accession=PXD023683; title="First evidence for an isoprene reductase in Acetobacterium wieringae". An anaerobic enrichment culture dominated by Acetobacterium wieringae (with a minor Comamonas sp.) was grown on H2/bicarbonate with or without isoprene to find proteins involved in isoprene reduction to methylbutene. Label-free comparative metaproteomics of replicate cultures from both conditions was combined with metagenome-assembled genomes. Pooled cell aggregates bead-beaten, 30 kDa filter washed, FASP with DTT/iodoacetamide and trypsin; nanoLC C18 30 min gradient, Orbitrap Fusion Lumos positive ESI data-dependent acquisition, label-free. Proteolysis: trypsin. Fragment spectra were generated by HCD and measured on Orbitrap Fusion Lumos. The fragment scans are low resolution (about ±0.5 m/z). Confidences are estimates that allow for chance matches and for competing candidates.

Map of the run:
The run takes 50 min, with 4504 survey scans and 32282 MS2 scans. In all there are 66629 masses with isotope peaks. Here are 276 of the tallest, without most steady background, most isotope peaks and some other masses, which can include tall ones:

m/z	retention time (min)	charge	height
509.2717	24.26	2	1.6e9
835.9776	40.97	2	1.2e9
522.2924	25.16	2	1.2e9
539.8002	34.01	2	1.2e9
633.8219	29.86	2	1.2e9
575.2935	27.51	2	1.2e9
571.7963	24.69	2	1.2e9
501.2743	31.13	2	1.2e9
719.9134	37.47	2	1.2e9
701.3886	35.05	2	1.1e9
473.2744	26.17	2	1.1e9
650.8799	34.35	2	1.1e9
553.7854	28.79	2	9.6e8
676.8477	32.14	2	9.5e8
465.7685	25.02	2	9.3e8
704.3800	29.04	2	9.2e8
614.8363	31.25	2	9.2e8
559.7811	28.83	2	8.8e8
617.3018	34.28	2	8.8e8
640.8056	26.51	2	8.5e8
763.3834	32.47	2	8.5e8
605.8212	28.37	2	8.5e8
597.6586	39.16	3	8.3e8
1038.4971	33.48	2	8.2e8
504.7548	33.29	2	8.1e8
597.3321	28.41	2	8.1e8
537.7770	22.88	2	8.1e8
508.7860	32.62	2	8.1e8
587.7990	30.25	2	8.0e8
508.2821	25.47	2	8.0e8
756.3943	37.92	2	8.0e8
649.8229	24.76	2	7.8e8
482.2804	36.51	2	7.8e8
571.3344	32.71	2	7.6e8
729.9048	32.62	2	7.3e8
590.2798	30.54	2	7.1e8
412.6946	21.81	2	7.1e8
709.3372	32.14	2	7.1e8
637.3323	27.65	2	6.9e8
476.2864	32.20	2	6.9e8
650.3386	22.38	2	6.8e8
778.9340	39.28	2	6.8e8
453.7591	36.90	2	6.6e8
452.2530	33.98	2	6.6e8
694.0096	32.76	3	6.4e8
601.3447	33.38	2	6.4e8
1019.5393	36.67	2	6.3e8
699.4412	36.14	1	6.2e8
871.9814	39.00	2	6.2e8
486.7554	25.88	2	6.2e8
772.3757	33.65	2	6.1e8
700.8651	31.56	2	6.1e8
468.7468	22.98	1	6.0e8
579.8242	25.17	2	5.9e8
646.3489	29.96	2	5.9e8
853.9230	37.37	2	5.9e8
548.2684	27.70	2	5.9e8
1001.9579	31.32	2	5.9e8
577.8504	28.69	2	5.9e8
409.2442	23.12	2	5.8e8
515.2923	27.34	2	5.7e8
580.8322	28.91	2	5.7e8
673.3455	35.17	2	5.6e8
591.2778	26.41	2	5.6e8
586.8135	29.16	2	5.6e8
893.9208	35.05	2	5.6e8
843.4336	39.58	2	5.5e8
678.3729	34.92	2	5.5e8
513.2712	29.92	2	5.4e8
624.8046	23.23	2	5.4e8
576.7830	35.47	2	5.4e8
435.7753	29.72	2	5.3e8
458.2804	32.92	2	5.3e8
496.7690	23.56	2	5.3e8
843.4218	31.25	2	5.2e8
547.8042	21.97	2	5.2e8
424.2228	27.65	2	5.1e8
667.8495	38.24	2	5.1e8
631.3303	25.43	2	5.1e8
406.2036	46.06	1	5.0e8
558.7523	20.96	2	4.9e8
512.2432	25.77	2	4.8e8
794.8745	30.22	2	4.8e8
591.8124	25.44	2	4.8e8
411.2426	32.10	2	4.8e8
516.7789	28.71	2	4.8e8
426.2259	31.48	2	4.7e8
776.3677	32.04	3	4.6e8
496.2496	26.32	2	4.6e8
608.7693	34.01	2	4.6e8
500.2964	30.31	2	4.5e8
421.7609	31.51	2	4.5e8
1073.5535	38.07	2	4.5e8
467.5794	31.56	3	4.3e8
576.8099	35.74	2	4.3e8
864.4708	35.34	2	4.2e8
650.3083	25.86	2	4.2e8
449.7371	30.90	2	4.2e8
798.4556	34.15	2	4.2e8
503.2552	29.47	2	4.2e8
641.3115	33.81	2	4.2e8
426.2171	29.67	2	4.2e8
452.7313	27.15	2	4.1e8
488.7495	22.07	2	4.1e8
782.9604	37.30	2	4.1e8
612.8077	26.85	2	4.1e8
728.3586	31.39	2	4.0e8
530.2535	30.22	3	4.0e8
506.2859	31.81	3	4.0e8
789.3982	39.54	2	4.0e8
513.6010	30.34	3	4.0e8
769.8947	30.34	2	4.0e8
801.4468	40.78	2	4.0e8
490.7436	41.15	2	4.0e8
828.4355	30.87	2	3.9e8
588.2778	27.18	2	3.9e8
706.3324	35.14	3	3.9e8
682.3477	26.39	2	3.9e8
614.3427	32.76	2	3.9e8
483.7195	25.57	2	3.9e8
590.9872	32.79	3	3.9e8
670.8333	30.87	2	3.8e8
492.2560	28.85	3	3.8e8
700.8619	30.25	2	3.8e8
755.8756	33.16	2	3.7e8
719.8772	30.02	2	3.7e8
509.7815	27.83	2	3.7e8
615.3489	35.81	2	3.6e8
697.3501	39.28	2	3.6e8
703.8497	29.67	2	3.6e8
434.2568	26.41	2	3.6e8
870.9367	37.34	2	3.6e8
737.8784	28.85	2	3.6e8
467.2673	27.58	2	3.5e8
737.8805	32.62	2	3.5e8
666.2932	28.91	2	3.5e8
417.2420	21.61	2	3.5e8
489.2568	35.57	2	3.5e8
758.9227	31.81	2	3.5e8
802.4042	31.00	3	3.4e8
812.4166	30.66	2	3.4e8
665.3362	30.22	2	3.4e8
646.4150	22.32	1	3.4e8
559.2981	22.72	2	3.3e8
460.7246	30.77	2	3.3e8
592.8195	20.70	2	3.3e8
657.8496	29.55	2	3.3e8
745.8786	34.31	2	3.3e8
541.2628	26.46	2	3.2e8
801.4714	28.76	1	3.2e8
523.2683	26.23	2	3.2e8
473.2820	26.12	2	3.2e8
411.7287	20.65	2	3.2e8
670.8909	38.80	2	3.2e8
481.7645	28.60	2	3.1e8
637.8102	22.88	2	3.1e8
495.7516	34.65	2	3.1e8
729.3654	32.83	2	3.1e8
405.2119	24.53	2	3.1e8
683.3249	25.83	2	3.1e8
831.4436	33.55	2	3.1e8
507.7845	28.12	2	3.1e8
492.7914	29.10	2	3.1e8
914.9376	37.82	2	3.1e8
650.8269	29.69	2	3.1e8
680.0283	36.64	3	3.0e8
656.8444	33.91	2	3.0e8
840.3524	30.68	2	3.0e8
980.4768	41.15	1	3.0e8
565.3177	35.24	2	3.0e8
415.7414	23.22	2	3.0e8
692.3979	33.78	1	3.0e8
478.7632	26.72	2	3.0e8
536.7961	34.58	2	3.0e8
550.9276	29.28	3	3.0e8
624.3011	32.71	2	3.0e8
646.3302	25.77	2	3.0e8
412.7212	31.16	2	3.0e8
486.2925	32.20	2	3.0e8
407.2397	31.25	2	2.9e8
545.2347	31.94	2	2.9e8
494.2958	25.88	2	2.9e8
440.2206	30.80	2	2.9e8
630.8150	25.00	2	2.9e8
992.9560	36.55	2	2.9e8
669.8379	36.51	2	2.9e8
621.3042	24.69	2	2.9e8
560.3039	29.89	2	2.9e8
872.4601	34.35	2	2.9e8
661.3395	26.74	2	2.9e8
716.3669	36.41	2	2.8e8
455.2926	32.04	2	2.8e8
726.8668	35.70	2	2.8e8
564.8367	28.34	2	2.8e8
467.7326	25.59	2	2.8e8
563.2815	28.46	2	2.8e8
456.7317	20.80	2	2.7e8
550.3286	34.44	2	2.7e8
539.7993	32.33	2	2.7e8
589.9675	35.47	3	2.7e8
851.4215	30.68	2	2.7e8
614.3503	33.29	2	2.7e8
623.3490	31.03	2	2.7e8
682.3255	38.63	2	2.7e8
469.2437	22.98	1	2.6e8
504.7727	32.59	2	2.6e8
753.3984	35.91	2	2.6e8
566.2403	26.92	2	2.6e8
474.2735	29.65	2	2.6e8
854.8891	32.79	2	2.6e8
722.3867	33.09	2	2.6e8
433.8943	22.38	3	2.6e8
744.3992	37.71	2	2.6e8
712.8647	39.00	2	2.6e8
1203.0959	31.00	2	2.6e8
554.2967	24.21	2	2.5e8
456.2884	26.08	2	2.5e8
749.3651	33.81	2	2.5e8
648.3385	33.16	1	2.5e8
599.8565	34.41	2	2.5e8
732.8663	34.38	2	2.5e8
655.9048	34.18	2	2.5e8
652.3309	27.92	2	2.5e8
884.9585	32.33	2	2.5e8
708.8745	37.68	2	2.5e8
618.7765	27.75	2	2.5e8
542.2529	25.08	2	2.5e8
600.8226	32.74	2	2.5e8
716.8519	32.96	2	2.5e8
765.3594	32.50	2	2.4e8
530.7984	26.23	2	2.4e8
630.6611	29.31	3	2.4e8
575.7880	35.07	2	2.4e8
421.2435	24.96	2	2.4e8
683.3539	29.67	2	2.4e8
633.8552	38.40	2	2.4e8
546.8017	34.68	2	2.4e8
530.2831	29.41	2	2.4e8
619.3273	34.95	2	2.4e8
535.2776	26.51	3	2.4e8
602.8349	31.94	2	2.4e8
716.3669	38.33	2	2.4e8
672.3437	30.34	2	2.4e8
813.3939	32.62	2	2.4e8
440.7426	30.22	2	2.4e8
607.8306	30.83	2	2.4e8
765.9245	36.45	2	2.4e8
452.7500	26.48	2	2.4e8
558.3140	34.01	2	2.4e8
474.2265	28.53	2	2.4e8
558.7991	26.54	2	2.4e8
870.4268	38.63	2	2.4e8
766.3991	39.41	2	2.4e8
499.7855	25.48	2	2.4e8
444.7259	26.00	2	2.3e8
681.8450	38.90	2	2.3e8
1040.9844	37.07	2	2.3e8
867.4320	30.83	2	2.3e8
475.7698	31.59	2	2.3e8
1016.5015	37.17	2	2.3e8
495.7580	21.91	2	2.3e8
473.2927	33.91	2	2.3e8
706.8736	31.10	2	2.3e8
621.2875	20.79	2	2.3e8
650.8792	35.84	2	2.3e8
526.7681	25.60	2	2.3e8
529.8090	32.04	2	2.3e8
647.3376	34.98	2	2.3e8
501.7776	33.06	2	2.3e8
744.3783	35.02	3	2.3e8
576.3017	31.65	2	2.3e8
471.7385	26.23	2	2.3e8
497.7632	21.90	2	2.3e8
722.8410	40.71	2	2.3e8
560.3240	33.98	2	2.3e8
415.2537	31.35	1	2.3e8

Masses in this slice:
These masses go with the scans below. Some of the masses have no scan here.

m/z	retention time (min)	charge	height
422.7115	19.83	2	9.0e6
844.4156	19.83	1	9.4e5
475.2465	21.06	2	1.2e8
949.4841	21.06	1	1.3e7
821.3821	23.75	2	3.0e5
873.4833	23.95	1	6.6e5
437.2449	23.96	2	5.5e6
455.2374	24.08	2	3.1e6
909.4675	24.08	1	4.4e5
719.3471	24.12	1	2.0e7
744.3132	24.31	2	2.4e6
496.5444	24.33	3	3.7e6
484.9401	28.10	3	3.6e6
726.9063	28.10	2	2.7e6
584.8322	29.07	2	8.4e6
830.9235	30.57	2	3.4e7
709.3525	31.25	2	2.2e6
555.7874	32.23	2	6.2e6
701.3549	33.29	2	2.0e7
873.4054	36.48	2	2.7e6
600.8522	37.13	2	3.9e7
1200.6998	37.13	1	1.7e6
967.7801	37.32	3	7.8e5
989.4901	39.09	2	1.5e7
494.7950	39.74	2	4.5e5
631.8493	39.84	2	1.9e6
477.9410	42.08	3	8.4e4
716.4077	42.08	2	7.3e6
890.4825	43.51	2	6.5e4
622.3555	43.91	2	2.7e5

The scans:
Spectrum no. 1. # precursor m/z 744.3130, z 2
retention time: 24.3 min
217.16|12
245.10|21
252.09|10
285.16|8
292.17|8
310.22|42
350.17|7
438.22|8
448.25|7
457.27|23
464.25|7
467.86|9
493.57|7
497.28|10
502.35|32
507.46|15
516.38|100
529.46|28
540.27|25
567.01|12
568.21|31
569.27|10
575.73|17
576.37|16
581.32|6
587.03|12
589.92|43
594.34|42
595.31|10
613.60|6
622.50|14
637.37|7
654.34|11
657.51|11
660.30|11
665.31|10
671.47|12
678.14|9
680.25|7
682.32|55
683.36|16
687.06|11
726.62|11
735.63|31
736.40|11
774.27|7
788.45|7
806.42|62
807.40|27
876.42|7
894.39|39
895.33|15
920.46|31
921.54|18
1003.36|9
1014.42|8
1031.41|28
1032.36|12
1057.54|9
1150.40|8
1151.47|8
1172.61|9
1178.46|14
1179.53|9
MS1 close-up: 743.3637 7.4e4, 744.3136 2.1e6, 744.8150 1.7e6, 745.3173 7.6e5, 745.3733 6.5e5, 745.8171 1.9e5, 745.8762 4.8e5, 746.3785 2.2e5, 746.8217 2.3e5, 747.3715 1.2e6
Assignments:
516.38: b9^2
806.42: y6
682.32: b6
589.92: b10^2
594.34: y4
310.22: y2
894.39: b8
920.46: y7
735.63: precursor-H2O^2
568.21: b5
1031.41: b9
529.46: y8^2
807.40: y6 M+1
540.27: a5
457.27: y3
245.10: b2
921.54: y7 M+1
683.36: b6 M+1
576.37: y4-H2O
895.33: b8 M+1
622.50: y10^2
1178.46: b10
671.47: b11^2
1032.36: b9 M+1
587.03: y9^2
217.16: a2
687.06: y11^2
569.27: b5 M+1
595.31: y4 M+1
665.31: b6-NH3
1057.54: y8
1172.61: y9
1179.53: b10 M+1
292.17: y2-H2O
1014.42: b9-NH3
788.45: y6-H2O
876.42: b8-H2O
Possible peptides:
* DEADHNPDHFYK (secure, 99%)

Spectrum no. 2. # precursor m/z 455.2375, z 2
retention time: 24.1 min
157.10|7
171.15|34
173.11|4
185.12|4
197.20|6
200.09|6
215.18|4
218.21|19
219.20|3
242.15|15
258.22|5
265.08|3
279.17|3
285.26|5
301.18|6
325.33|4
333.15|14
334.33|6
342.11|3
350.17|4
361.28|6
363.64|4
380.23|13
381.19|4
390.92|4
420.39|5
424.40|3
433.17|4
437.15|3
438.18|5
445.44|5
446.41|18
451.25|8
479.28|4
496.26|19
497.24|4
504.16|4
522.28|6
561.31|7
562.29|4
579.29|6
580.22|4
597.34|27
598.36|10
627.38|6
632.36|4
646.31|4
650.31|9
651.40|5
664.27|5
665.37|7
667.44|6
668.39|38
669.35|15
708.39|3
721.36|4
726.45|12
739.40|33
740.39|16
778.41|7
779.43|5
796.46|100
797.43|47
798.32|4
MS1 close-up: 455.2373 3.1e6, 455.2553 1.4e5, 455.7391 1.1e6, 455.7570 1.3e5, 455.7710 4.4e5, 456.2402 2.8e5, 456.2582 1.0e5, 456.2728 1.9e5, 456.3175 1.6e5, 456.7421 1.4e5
Assignments:
796.46: y8
797.43: y8 M+1
668.39: y6
171.15: b2
739.40: y7
597.34: y5
218.21: y2
496.26: y4
446.41: precursor-H2O^2
740.39: y7 M+1
669.35: y6 M+1
242.15: b3
333.15: y3
598.36: y5 M+1
650.31: y6-H2O
778.41: y8-H2O
579.29: y5-H2O
285.26: a4
497.24: y4 M+1
721.36: y7-H2O
479.28: y4-NH3
Possible peptides:
* LGAATYDAK (secure, 99%)

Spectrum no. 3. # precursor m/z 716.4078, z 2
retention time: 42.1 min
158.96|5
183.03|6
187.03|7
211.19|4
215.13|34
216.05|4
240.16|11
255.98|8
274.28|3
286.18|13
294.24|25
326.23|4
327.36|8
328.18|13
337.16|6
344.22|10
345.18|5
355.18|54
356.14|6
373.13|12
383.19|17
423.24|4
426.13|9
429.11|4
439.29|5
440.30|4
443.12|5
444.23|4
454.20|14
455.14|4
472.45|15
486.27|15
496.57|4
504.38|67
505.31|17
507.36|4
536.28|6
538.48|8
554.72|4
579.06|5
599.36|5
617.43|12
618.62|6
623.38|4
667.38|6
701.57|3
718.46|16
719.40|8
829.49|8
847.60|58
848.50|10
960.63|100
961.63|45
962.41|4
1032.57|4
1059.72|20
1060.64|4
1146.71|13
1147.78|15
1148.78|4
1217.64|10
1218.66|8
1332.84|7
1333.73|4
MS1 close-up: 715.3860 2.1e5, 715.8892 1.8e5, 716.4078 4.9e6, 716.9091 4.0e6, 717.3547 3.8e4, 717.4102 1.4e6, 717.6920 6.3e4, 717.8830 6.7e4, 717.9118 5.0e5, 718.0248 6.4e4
Assignments:
960.63: y8
504.38: y4
847.60: y7
355.18: b4-H2O
961.63: y8 M+1
215.13: b2
294.24: y2
1059.72: y9
505.31: y4 M+1
718.46: y6
486.27: y4-H2O
454.20: b5-H2O
1146.71: y10
286.18: b3
617.43: y5
373.13: b4
848.50: y7 M+1
1217.64: y11
1218.66: y11 M+1
829.49: y7-H2O
719.40: y6 M+1
1332.84: y12
618.62: y5 M+1
599.36: y5-H2O
1333.73: y12 M+1
1060.64: y9 M+1
455.14: b5-H2O M+1
Possible peptides:
* VDASVIETLPIFK (secure, 99%)

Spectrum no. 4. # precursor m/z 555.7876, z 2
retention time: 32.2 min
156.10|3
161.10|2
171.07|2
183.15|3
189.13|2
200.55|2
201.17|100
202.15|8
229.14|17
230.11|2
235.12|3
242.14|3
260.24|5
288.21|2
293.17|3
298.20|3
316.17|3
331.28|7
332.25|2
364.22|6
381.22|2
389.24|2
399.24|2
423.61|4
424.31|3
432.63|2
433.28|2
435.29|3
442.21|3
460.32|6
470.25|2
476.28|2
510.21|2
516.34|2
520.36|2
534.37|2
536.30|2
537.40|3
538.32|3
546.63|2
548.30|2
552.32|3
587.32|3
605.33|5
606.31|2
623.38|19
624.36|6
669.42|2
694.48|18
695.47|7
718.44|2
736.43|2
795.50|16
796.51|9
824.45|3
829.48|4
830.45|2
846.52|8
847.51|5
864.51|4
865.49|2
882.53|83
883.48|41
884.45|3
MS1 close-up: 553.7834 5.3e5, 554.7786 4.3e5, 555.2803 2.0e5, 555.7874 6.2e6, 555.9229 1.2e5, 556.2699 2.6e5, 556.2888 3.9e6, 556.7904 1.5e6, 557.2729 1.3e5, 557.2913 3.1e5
Assignments:
201.17: a2
882.53: y8
883.48: y8 M+1
623.38: y5
694.48: y6
229.14: b2
795.50: y7
796.51: y7 M+1
331.28: y3
695.47: y6 M+1
460.32: y4
624.36: y5 M+1
605.33: y5-H2O
260.24: y2
864.51: y8-H2O
298.20: b3-H2O
242.14: y2-H2O
316.17: b3
399.24: b4-H2O
Possible peptides:
* DISTAYEALK (secure, 99%)

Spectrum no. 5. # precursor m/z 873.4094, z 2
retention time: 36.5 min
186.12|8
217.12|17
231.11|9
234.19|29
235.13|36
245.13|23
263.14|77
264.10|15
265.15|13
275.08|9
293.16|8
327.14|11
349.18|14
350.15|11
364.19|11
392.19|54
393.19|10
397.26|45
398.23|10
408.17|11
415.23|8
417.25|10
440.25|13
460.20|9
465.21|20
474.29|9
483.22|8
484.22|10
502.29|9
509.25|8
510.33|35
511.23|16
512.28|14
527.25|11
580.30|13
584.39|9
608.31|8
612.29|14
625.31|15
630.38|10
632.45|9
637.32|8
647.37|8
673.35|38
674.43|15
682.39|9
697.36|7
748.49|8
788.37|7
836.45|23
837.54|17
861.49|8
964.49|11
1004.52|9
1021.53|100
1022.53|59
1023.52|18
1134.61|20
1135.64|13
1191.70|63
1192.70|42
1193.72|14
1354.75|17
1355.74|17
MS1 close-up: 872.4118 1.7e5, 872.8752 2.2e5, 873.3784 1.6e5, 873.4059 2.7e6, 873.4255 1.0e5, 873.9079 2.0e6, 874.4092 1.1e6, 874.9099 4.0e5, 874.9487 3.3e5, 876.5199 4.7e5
Assignments:
1021.53: y8
263.14: b2
1191.70: y10
1022.53: y8 M+1
392.19: b3
397.26: y3
1192.70: y10 M+1
673.35: y5
235.13: a2
510.33: y4
234.19: y2
836.45: y6
245.13: b2-H2O
1134.61: y9
1355.74: y11 M+1
1354.75: y11
217.12: y2-NH3
511.23: y4 M+1
674.43: y5 M+1
612.29: b5
1135.64: y9 M+1
527.25: a4
364.19: a3
964.49: y7
398.23: y3 M+1
393.19: b3 M+1
1004.52: y8-NH3
483.22: y7^2
697.36: a6
Possible peptides:
* FDEYGIGQYYLYSK (secure, 99%)

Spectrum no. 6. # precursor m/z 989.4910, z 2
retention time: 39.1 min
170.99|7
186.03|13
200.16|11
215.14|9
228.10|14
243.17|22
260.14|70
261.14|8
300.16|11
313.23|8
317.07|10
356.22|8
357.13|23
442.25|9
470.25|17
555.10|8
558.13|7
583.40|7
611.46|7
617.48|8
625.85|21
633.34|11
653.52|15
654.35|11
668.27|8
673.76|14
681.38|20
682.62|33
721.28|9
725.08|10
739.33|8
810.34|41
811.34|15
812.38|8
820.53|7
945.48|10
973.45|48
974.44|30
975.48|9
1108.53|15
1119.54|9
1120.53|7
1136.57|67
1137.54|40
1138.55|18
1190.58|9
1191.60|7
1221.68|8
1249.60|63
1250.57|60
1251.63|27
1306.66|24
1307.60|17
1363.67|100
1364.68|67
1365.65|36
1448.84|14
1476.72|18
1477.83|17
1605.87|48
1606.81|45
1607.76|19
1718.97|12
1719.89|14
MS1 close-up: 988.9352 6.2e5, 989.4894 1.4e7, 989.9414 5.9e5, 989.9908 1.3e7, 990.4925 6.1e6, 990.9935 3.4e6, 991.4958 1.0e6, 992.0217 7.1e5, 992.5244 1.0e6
Assignments:
1363.67: b13
260.14: y2
1136.57: b10
1364.68: b13 M+1
1249.60: b11
1250.57: b11 M+1
973.45: b9
1605.87: b15
1606.81: b15 M+1
810.34: b8
1137.54: b10 M+1
682.62: b13^2
974.44: b9 M+1
1306.66: b12
243.17: y2-NH3
681.38: b7
1476.72: b14
1307.60: b12 M+1
1477.83: b14 M+1
470.25: b5-NH3
1108.53: a10
811.34: b8 M+1
1719.89: b16 M+1
186.03: b2
1718.97: b16
300.16: b3-NH3
317.07: b3
1119.54: b10-NH3
1221.68: a11
356.22: y3-NH3
1120.53: b10-NH3 M+1
Possible peptides:
* ANMVAGHEYYIGGIEILQ (secure, 99%)

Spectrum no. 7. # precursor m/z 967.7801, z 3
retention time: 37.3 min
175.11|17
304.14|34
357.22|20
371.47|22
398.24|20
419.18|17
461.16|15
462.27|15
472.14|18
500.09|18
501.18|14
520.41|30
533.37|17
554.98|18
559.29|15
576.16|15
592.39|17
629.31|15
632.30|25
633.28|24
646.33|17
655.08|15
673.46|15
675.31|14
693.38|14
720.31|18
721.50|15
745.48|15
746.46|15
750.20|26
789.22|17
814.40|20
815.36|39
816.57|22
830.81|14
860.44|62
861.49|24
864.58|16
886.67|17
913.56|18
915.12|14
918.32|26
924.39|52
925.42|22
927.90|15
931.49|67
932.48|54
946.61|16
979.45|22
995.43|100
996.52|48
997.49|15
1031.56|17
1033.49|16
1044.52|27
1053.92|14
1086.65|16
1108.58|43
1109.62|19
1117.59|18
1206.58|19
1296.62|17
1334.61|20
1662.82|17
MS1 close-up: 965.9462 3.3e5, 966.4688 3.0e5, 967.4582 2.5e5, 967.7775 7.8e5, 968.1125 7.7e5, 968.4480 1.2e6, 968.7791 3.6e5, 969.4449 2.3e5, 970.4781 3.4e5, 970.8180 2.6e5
Assignments:
995.43: y9
931.49: b10
924.39: y8
996.52: y9 M+1
1108.58: y10
304.14: y2
520.41: y4
750.20: y14^2
632.30: b7
633.28: y5
925.42: y8 M+1
357.22: b4-H2O
1206.58: y24^2
1109.62: y10 M+1
720.31: y6
1117.59: b12
554.98: y10^2
472.14: b5-H2O
419.18: y3
1296.62: y12
1662.82: b18
175.11: y1
745.48: b8
629.31: b14-H2O^2
559.29: b12^2
693.38: b15-H2O^2
Possible peptides:
* AVGFDAALGEVSTGQSDGMIAGM[Oxidation]SITDER (secure, 99%)

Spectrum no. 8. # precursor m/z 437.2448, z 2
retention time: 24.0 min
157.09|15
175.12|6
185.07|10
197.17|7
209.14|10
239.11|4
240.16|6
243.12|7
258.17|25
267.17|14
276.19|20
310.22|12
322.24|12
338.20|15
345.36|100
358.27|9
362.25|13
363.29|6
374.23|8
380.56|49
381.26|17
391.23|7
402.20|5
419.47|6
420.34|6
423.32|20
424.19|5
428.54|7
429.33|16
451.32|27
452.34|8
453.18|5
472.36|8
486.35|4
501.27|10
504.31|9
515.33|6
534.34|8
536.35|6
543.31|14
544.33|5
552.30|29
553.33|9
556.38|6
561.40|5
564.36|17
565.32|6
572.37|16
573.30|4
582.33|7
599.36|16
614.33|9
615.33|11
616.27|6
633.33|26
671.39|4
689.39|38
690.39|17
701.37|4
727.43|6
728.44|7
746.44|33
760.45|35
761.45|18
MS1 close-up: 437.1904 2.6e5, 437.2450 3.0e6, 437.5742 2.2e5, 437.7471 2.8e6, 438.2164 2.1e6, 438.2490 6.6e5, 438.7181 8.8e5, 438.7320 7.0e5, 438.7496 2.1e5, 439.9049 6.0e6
Assignments:
345.36: y5^2
380.56: y6^2
689.39: y5
760.45: y6
552.30: y4
451.32: b4
423.32: y3
761.45: y6 M+1
564.36: b5
690.39: y5 M+1
157.09: a2
310.22: y2
322.24: b3
185.07: b2
553.33: y4 M+1
452.34: b4 M+1
534.34: y4-H2O
536.35: a5
727.43: b6
565.32: b5 M+1
424.19: y3 M+1
671.39: y5-H2O
Possible peptides:
* LAHELYK (secure, 99%)

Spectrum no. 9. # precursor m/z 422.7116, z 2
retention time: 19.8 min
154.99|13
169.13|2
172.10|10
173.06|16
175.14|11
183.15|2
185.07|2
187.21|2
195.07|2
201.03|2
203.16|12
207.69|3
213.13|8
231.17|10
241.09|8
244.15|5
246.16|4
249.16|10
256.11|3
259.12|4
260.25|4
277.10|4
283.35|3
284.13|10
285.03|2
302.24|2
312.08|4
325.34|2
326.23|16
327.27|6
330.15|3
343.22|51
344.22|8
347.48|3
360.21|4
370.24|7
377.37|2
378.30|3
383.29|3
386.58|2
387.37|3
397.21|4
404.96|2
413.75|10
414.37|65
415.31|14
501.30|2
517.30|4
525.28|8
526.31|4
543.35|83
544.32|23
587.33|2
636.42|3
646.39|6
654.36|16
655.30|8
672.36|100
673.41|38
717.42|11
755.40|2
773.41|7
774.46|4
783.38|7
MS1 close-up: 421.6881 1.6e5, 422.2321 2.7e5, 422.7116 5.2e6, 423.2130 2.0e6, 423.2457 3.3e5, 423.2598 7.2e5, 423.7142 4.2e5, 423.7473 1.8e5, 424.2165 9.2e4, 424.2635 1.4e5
Assignments:
672.36: y6
543.35: y5
343.22: y3
673.41: y6 M+1
544.32: y5 M+1
654.36: y6-H2O
326.23: y3-NH3
173.06: b2
154.99: b2-H2O
175.14: y1
284.13: b3-H2O
413.75: precursor-H2O^2
525.28: y5-H2O
773.41: y7
246.16: y2
774.46: y7 M+1
397.21: y4-NH3
207.69: y4^2
755.40: y7-H2O
302.24: b3
Possible peptides:
* ATEEAPAR (secure, 99%)

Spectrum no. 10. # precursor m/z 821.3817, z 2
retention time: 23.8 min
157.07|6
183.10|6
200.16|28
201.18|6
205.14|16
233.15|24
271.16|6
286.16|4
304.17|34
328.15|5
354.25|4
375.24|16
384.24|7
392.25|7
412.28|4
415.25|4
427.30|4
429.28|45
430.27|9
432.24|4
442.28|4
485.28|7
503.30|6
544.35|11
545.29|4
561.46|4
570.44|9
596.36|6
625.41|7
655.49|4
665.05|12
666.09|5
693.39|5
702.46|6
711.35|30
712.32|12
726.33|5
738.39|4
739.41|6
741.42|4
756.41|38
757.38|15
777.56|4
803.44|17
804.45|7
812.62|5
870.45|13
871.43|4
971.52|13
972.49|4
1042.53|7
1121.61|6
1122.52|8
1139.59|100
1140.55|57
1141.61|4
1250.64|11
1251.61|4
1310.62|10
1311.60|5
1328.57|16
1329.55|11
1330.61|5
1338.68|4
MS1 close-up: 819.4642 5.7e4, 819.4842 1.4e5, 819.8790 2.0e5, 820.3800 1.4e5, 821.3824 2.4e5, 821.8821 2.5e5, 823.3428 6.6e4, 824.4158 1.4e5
Assignments:
1139.59: y11
1140.55: y11 M+1
429.28: y4
756.41: y7
304.17: b3
200.16: y2-H2O
233.15: b2
375.24: b4
205.14: a2
757.38: y7 M+1
971.52: y9
870.45: y8
1250.64: y12-NH3
544.35: y5
1310.62: b13
570.44: y11^2
430.27: y4 M+1
1122.52: y11-NH3
485.28: b5-H2O
1042.53: y10
739.41: y7-NH3
1121.61: y11-H2O
503.30: b5
812.62: precursor-H2O^2
1311.60: b13 M+1
1251.61: y12-NH3 M+1
1338.68: y13
871.43: y8 M+1
545.29: y5 M+1
286.16: b3-H2O
738.39: y7-H2O
972.49: y9 M+1
412.28: y4-NH3
Possible peptides:
* TMAAQPATNPDDPNAK (secure, 99%)

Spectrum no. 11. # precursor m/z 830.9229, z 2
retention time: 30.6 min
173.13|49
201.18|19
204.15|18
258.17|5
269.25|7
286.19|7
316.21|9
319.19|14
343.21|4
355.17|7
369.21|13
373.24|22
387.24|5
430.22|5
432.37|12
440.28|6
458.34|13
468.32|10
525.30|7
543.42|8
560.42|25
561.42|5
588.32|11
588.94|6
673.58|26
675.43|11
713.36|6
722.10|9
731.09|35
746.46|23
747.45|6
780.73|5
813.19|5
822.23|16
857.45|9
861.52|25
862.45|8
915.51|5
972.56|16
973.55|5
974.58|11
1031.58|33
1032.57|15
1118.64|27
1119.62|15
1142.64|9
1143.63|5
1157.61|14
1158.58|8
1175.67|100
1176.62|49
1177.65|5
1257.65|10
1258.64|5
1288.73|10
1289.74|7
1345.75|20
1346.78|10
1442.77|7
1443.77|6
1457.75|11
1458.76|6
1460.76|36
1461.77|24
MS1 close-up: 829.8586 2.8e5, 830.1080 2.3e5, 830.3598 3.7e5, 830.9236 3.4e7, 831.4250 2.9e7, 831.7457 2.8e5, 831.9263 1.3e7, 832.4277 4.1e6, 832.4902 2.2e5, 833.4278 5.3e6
Assignments: none made
Possible peptides: unknown

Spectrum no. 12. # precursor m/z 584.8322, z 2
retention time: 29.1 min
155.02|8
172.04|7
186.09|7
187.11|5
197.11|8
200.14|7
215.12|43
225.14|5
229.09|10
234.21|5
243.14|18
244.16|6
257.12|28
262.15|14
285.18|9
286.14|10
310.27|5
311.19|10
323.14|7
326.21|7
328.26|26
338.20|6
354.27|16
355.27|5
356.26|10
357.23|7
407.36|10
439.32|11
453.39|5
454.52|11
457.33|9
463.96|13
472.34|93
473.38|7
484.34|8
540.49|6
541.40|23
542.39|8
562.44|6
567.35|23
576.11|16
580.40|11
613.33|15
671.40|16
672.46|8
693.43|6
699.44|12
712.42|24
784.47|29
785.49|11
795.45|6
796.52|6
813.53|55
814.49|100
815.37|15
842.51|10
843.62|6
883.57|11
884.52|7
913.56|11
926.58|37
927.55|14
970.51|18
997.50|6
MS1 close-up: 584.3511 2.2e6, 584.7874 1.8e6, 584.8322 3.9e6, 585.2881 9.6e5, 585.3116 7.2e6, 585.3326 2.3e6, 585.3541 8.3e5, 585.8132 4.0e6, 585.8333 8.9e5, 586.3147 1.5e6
Assignments:
813.53: y7
215.12: a2
926.58: y8
328.26: a3
712.42: y6
243.14: b2
576.11: precursor-H2O^2
613.33: y5
927.55: y8 M+1
463.96: y8^2
439.32: b4-H2O
356.26: b3
407.36: y7^2
457.33: b4
484.34: y4
338.20: b3-H2O
795.45: y7-H2O
234.21: y2
225.14: b2-H2O
Possible peptides:
* EILTVEHLSK (probable, 90%)

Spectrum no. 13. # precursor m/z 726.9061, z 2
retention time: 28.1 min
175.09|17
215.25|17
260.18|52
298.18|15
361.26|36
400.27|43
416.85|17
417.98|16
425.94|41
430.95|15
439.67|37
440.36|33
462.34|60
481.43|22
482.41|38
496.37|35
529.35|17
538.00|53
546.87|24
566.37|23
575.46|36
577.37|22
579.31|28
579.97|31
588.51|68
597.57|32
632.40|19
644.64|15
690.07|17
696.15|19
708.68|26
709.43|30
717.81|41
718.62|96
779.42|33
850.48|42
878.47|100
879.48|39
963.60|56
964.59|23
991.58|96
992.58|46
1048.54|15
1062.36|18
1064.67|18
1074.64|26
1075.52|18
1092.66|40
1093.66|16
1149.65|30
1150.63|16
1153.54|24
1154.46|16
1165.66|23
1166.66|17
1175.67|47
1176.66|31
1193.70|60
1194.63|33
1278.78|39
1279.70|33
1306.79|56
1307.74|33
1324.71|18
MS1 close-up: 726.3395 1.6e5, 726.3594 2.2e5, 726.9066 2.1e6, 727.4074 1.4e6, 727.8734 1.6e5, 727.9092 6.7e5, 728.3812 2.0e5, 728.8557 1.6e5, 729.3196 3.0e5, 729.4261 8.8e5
Assignments:
878.47: b7
991.58: b8
1193.70: b10
462.34: y4
1306.79: b11
260.18: y2
1175.67: b10-H2O
992.58: b8 M+1
400.27: b3
717.81: precursor-H2O^2
1092.66: b9
879.48: b7 M+1
361.26: y3
575.46: y5
496.37: b8^2
1194.63: b10 M+1
779.42: b6
1307.74: b11 M+1
597.57: b10^2
1176.66: b10-H2O M+1
1074.64: b9-H2O
546.87: b9^2
1165.66: a10
1064.67: a9
1075.52: b9-H2O M+1
529.35: b4
1093.66: b9 M+1
Possible peptides:
* RKDESYVITTLK (secure, 99%)

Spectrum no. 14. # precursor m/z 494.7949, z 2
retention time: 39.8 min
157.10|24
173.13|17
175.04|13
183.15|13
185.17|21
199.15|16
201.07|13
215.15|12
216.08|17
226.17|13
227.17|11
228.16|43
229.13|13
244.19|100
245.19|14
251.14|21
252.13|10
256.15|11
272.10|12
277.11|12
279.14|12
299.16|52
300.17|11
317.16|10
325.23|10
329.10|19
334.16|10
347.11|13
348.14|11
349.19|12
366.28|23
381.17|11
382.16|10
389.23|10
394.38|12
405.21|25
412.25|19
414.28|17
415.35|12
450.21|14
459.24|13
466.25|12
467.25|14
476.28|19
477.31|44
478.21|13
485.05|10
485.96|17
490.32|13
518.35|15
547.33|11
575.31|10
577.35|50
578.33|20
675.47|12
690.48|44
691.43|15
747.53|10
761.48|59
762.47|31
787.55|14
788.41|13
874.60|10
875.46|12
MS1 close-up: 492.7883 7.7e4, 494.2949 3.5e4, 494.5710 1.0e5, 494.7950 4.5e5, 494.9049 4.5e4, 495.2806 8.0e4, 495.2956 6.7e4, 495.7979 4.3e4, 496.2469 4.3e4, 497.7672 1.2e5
Assignments:
244.19: y2
761.48: y7
299.16: b3
577.35: y5
690.48: y6
228.16: b2
762.47: y7 M+1
578.33: y5 M+1
412.25: b4
414.28: y4
485.96: precursor-H2O^2
691.43: y6 M+1
226.17: y2-H2O
874.60: y8
575.31: b5
Possible peptides:
* [Carbamyl]-ALAIYGIPK (favoured, 80%)

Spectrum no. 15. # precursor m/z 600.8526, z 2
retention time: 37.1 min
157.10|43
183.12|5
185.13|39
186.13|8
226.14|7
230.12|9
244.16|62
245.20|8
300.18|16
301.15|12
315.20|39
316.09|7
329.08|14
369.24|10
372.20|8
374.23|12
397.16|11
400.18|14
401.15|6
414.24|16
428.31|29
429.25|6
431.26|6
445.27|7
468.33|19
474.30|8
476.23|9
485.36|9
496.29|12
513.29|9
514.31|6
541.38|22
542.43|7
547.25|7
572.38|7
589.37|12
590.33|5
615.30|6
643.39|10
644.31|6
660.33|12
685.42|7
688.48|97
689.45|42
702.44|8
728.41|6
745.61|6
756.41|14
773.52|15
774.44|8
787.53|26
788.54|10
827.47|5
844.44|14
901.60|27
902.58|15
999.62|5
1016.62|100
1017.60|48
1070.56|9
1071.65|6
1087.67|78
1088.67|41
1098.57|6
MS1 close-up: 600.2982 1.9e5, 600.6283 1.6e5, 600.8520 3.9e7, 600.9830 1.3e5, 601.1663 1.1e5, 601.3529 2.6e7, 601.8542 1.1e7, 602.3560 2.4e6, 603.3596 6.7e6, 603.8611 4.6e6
Assignments:
1016.62: y9
688.48: y6
1087.67: y10
244.16: y2
1017.60: y9 M+1
157.10: a2
689.45: y6 M+1
1088.67: y10 M+1
315.20: y3
185.13: b2
428.31: y4
901.60: y8
787.53: y7
541.38: y5
414.24: b4
300.18: b3
902.58: y8 M+1
773.52: b7
756.41: b7-NH3
660.33: b6
496.29: b5-NH3
397.16: b4-NH3
643.39: b6-NH3
788.54: y7 M+1
513.29: b5
1070.56: y10-NH3
774.44: b7 M+1
226.14: y2-H2O
542.43: y5 M+1
429.25: y4 M+1
644.31: b6-NH3 M+1
1071.65: y10-NH3 M+1
999.62: y9-NH3
Possible peptides:
* IADNVFILAPK (secure, 99%)

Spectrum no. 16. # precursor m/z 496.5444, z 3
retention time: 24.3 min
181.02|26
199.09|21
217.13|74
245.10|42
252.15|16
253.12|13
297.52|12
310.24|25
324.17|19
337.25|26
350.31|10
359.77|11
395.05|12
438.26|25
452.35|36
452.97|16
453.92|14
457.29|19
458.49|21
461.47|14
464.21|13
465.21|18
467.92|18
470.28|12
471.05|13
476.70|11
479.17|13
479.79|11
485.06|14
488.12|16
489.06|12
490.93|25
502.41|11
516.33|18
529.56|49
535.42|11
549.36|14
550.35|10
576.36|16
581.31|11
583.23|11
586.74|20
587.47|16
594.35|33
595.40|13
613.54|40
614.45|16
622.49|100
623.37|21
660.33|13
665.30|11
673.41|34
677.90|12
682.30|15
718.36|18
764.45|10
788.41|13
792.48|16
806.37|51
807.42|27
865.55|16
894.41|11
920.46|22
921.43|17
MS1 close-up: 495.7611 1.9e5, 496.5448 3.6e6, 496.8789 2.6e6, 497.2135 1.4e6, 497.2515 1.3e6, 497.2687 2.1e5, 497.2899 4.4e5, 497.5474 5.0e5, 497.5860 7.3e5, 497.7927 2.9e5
Same neutral mass as scan 1, at another charge and at about the same time. Recurring here: scan 1's y2, y3, y4, y6, y7, y8^2, y9^2 and y10^2.
Assignments:
622.49: y10^2
217.13: a2
806.37: y6
529.56: y8^2
245.10: b2
594.35: y4
807.42: y6 M+1
310.24: y2
920.46: y7
586.74: y9^2
457.29: y3
516.33: b9^2
576.36: y4-H2O
682.30: b6
595.40: y4 M+1
894.41: b8
Possible peptides:
* DEADHNPDHFYK (secure, 99%)

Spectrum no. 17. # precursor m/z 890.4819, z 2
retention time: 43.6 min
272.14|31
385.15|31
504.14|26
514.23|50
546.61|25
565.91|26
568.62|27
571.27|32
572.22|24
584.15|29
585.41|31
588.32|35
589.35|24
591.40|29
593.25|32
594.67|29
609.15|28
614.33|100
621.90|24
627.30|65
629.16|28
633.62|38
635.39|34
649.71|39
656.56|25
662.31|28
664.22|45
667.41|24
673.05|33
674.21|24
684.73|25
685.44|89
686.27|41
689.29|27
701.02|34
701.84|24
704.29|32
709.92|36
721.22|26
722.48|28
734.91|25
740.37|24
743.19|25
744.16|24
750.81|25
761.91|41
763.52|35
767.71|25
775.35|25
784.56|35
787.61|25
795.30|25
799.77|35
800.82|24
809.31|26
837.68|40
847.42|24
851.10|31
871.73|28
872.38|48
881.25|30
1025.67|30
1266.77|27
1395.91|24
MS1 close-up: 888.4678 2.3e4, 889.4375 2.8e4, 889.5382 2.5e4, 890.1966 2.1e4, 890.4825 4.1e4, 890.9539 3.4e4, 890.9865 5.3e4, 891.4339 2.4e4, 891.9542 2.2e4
Assignments:
614.33: y5
685.44: y6
627.30: b5
514.23: b4
686.27: y6 M+1
784.56: y7
272.14: b2
385.15: b3
1025.67: y9
1266.77: y11
1395.91: y12
667.41: y6-H2O
Possible peptides:
* [Carbamyl]-EVIELQQLVAPEVNR (probable, 90%)

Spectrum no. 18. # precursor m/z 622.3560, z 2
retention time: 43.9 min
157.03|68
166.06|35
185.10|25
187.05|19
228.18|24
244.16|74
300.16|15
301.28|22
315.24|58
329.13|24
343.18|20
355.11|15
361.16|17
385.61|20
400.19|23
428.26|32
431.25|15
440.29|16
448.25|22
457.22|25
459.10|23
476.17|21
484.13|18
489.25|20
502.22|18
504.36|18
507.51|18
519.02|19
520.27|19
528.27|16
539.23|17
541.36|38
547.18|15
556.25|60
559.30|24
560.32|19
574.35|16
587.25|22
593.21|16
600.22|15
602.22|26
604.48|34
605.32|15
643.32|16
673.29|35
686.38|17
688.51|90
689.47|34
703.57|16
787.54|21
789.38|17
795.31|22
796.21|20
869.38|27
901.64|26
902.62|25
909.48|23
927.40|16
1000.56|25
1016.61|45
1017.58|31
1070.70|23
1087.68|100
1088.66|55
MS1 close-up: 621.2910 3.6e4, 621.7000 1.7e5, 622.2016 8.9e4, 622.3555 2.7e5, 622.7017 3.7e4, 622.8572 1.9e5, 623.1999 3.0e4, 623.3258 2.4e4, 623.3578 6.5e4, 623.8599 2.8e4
Against scan 15, this peptide measures about 43.01 Da heavier. The peaks in common include scan 15's y3, y4, y5, y6, y7, y8, y9 and y10. Moved by the same mass: that scan's b2 to 228.18, b3 to 343.18, b4 to 457.22, b5 to 556.25.
Assignments:
1087.68: y10
688.51: y6
244.16: y2
157.03: b1
556.25: b5
315.24: y3
1088.66: y10 M+1
1016.61: y9
541.36: y5
689.47: y6 M+1
428.26: y4
1017.58: y9 M+1
901.64: y8
457.22: b4
1000.56: b9
228.18: b2
787.54: y7
343.18: b3
686.38: b6-NH3
539.23: b5-NH3
440.29: b4-NH3
528.27: a5
Possible peptides:
* [Carbamyl]-IADNVFILAPK (favoured, 80%)

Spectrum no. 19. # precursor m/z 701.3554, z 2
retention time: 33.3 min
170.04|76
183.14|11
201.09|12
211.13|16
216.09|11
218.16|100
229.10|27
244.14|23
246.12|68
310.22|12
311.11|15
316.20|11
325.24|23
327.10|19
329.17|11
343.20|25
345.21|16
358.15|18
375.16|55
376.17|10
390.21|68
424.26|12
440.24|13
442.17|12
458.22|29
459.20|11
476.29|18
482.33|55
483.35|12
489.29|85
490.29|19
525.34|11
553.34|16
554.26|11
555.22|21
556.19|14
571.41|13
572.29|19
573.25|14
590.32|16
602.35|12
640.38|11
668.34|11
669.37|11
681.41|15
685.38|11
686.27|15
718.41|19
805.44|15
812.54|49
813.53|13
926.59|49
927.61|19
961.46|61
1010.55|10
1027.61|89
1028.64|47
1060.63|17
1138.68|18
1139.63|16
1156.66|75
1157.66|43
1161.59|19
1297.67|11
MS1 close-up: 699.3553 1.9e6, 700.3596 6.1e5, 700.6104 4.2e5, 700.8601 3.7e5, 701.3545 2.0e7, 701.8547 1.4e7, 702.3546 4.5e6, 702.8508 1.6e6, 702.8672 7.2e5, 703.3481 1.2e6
Assignments:
218.16: y2 or a2
1027.61: y10
489.29: y5
1156.66: y11
390.21: y4
246.12: b2
375.16: b3
926.59: y9
812.54: y8
1028.64: y10 M+1
1157.66: y11 M+1
458.22: b4-H2O
229.10: b2-NH3
572.29: b5-H2O
490.29: y5 M+1
927.61: y9 M+1
358.15: b3-NH3
1138.68: y11-H2O
476.29: b4
590.32: b5
686.27: b6-NH3
681.41: y7-H2O
813.53: y8 M+1
602.35: y6
316.20: y3-NH3
685.38: b6-H2O
1010.55: y10-NH3
376.17: b3 M+1
Possible peptides:
* NMETNIPIVGDAK (secure, 99%)

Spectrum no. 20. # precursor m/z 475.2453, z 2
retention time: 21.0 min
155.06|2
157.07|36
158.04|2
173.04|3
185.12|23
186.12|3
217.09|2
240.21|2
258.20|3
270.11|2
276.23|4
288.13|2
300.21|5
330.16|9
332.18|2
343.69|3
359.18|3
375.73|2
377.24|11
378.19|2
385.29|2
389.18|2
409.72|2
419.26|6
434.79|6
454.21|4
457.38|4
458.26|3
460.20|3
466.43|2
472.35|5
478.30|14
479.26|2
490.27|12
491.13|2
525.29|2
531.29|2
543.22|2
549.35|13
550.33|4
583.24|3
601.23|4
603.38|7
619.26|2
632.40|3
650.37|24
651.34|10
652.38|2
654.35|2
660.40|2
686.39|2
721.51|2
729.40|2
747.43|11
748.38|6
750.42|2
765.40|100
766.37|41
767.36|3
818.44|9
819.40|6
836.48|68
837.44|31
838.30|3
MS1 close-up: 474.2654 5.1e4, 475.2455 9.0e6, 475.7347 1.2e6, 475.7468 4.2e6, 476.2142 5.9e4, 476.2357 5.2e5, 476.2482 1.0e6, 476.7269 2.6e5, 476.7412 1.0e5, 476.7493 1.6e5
Assignments:
765.40: y7
836.48: y8
766.37: y7 M+1
157.07: a2
837.44: y8 M+1
650.37: y6
185.12: b2
478.30: y4
549.35: y5
377.24: y3
747.43: y7-H2O
651.34: y6 M+1
818.44: y8-H2O
300.21: b3
472.35: b5
276.23: y2
550.33: y5 M+1
454.21: b5-H2O
258.20: y2-H2O
359.18: y3-H2O
460.20: y4-H2O
632.40: y6-H2O
378.19: y3 M+1
479.26: y4 M+1
Possible peptides:
* LADTATTEK (secure, 99%)

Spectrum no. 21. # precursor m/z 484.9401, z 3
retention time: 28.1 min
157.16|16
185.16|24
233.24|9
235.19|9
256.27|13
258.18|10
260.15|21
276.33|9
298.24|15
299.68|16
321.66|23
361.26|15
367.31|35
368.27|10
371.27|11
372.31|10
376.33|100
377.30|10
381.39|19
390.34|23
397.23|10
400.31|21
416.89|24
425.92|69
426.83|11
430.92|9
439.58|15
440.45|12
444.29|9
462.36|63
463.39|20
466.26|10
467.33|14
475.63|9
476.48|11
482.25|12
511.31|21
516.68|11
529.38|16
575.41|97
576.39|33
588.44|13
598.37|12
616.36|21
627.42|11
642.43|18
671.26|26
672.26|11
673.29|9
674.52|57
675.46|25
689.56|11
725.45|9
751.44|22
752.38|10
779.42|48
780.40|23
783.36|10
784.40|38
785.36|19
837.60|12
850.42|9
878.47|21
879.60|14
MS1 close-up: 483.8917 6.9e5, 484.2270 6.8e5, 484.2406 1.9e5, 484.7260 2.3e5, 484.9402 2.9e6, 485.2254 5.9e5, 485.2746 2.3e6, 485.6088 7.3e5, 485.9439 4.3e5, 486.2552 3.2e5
The same neutral mass as scan 13, at another charge and at about the same time. Recurring here: scan 13's b3, b4, b6, b7, y2, y3, y4 and y5.
Assignments:
575.41: y5
462.36: y4
674.52: y6
779.42: b6
576.39: y5 M+1
675.46: y6 M+1
780.40: b6 M+1
390.34: b6^2
616.36: b5
878.47: b7
511.31: b4-H2O
400.31: b3
260.15: y2
463.39: y4 M+1
529.38: b4
361.26: y3
879.60: b7 M+1
598.37: b5-H2O
837.60: y7
444.29: y4-H2O
Possible peptides:
* RKDESYVITTLK (secure, 99%)

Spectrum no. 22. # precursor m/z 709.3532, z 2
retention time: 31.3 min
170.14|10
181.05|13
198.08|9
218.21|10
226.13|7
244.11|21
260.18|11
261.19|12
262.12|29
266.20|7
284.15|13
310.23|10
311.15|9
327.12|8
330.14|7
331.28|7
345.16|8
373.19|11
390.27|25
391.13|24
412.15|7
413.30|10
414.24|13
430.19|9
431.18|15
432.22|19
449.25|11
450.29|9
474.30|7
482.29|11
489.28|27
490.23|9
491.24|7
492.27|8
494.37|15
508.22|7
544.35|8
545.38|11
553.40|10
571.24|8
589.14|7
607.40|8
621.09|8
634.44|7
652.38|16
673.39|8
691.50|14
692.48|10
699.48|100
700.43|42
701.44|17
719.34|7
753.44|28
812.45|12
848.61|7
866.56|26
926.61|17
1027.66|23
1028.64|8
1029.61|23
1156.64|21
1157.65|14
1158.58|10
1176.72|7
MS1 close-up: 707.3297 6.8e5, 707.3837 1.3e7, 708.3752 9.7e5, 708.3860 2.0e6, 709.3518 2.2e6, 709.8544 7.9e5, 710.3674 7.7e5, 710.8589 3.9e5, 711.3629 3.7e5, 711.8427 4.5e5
Compared with scan 19, this peptide measures about 16.00 Da heavier. Recurring here: that scan's y4, y5, y8, y9, y10 and y11. Moved by the same mass: scan 19's b2 to 262.12, b3 to 391.13, b4 to 492.27.
Assignments:
699.48: y7
262.12: b2
489.28: y5
390.27: y4
391.13: b3
1027.66: y10
1156.64: y11
244.11: b2-H2O
926.61: y9
652.38: y12^2
1157.65: y11 M+1
812.45: y8
373.19: b3-H2O or y4-NH3
218.21: y2
490.23: y5 M+1
1028.64: y10 M+1
492.27: b4
589.14: b5-NH3
719.34: b6
474.30: b4-H2O
Possible peptides:
* NM[Oxidation]ETNIPIVGDAK (secure, 99%)

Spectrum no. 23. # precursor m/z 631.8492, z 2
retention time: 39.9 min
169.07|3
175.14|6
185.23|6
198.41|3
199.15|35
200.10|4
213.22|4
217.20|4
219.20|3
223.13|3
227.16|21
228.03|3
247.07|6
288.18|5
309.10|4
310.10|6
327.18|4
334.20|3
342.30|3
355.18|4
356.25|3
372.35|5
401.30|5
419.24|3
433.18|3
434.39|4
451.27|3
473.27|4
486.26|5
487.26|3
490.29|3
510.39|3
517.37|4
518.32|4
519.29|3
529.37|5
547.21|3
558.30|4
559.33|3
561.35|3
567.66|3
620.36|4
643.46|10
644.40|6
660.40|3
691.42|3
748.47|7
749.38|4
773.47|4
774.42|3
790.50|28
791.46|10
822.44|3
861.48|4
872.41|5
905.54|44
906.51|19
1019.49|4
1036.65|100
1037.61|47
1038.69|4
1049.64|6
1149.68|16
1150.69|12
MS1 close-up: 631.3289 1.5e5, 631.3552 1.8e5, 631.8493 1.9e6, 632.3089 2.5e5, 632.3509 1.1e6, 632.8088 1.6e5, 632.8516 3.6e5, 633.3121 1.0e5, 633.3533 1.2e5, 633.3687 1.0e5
Assignments:
1036.65: y8
1037.61: y8 M+1
905.54: y7
199.15: a2
790.50: y6
227.16: b2
906.51: y7 M+1
1149.68: y9
1150.69: y9 M+1
791.46: y6 M+1
643.46: y5
175.14: y1
401.30: y3
529.37: y4
288.18: y2
1019.49: y8-NH3
473.27: b4
773.47: y6-NH3
620.36: b5
Possible peptides:
* ILMDFNQLIR (secure, 99%)

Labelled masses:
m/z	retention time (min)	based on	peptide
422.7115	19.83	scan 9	ATEEAPAR
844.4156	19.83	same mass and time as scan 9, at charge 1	ATEEAPAR
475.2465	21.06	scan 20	LADTATTEK
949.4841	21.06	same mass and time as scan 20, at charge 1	LADTATTEK
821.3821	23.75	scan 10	TMAAQPATNPDDPNAK
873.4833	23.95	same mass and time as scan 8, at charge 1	LAHELYK
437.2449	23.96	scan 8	LAHELYK
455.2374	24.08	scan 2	LGAATYDAK
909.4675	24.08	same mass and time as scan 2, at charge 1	LGAATYDAK
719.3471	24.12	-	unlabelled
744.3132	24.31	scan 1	DEADHNPDHFYK
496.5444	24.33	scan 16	DEADHNPDHFYK
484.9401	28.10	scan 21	RKDESYVITTLK
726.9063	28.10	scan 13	RKDESYVITTLK
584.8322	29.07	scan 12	EILTVEHLSK
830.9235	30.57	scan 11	unlabelled
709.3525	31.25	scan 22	NM[Oxidation]ETNIPIVGDAK
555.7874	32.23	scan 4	DISTAYEALK
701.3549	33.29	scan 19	NMETNIPIVGDAK
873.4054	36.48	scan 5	FDEYGIGQYYLYSK
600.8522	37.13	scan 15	IADNVFILAPK
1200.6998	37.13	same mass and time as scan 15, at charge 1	IADNVFILAPK
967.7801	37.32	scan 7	AVGFDAALGEVSTGQSDGMIAGM[Oxidation]SITDER
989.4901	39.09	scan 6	ANMVAGHEYYIGGIEILQ
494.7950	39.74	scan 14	[Carbamyl]-ALAIYGIPK (uncertain)
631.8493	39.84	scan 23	ILMDFNQLIR
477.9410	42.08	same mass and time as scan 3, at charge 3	VDASVIETLPIFK
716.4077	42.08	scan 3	VDASVIETLPIFK
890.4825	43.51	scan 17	[Carbamyl]-EVIELQQLVAPEVNR
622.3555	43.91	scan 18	[Carbamyl]-IADNVFILAPK (uncertain)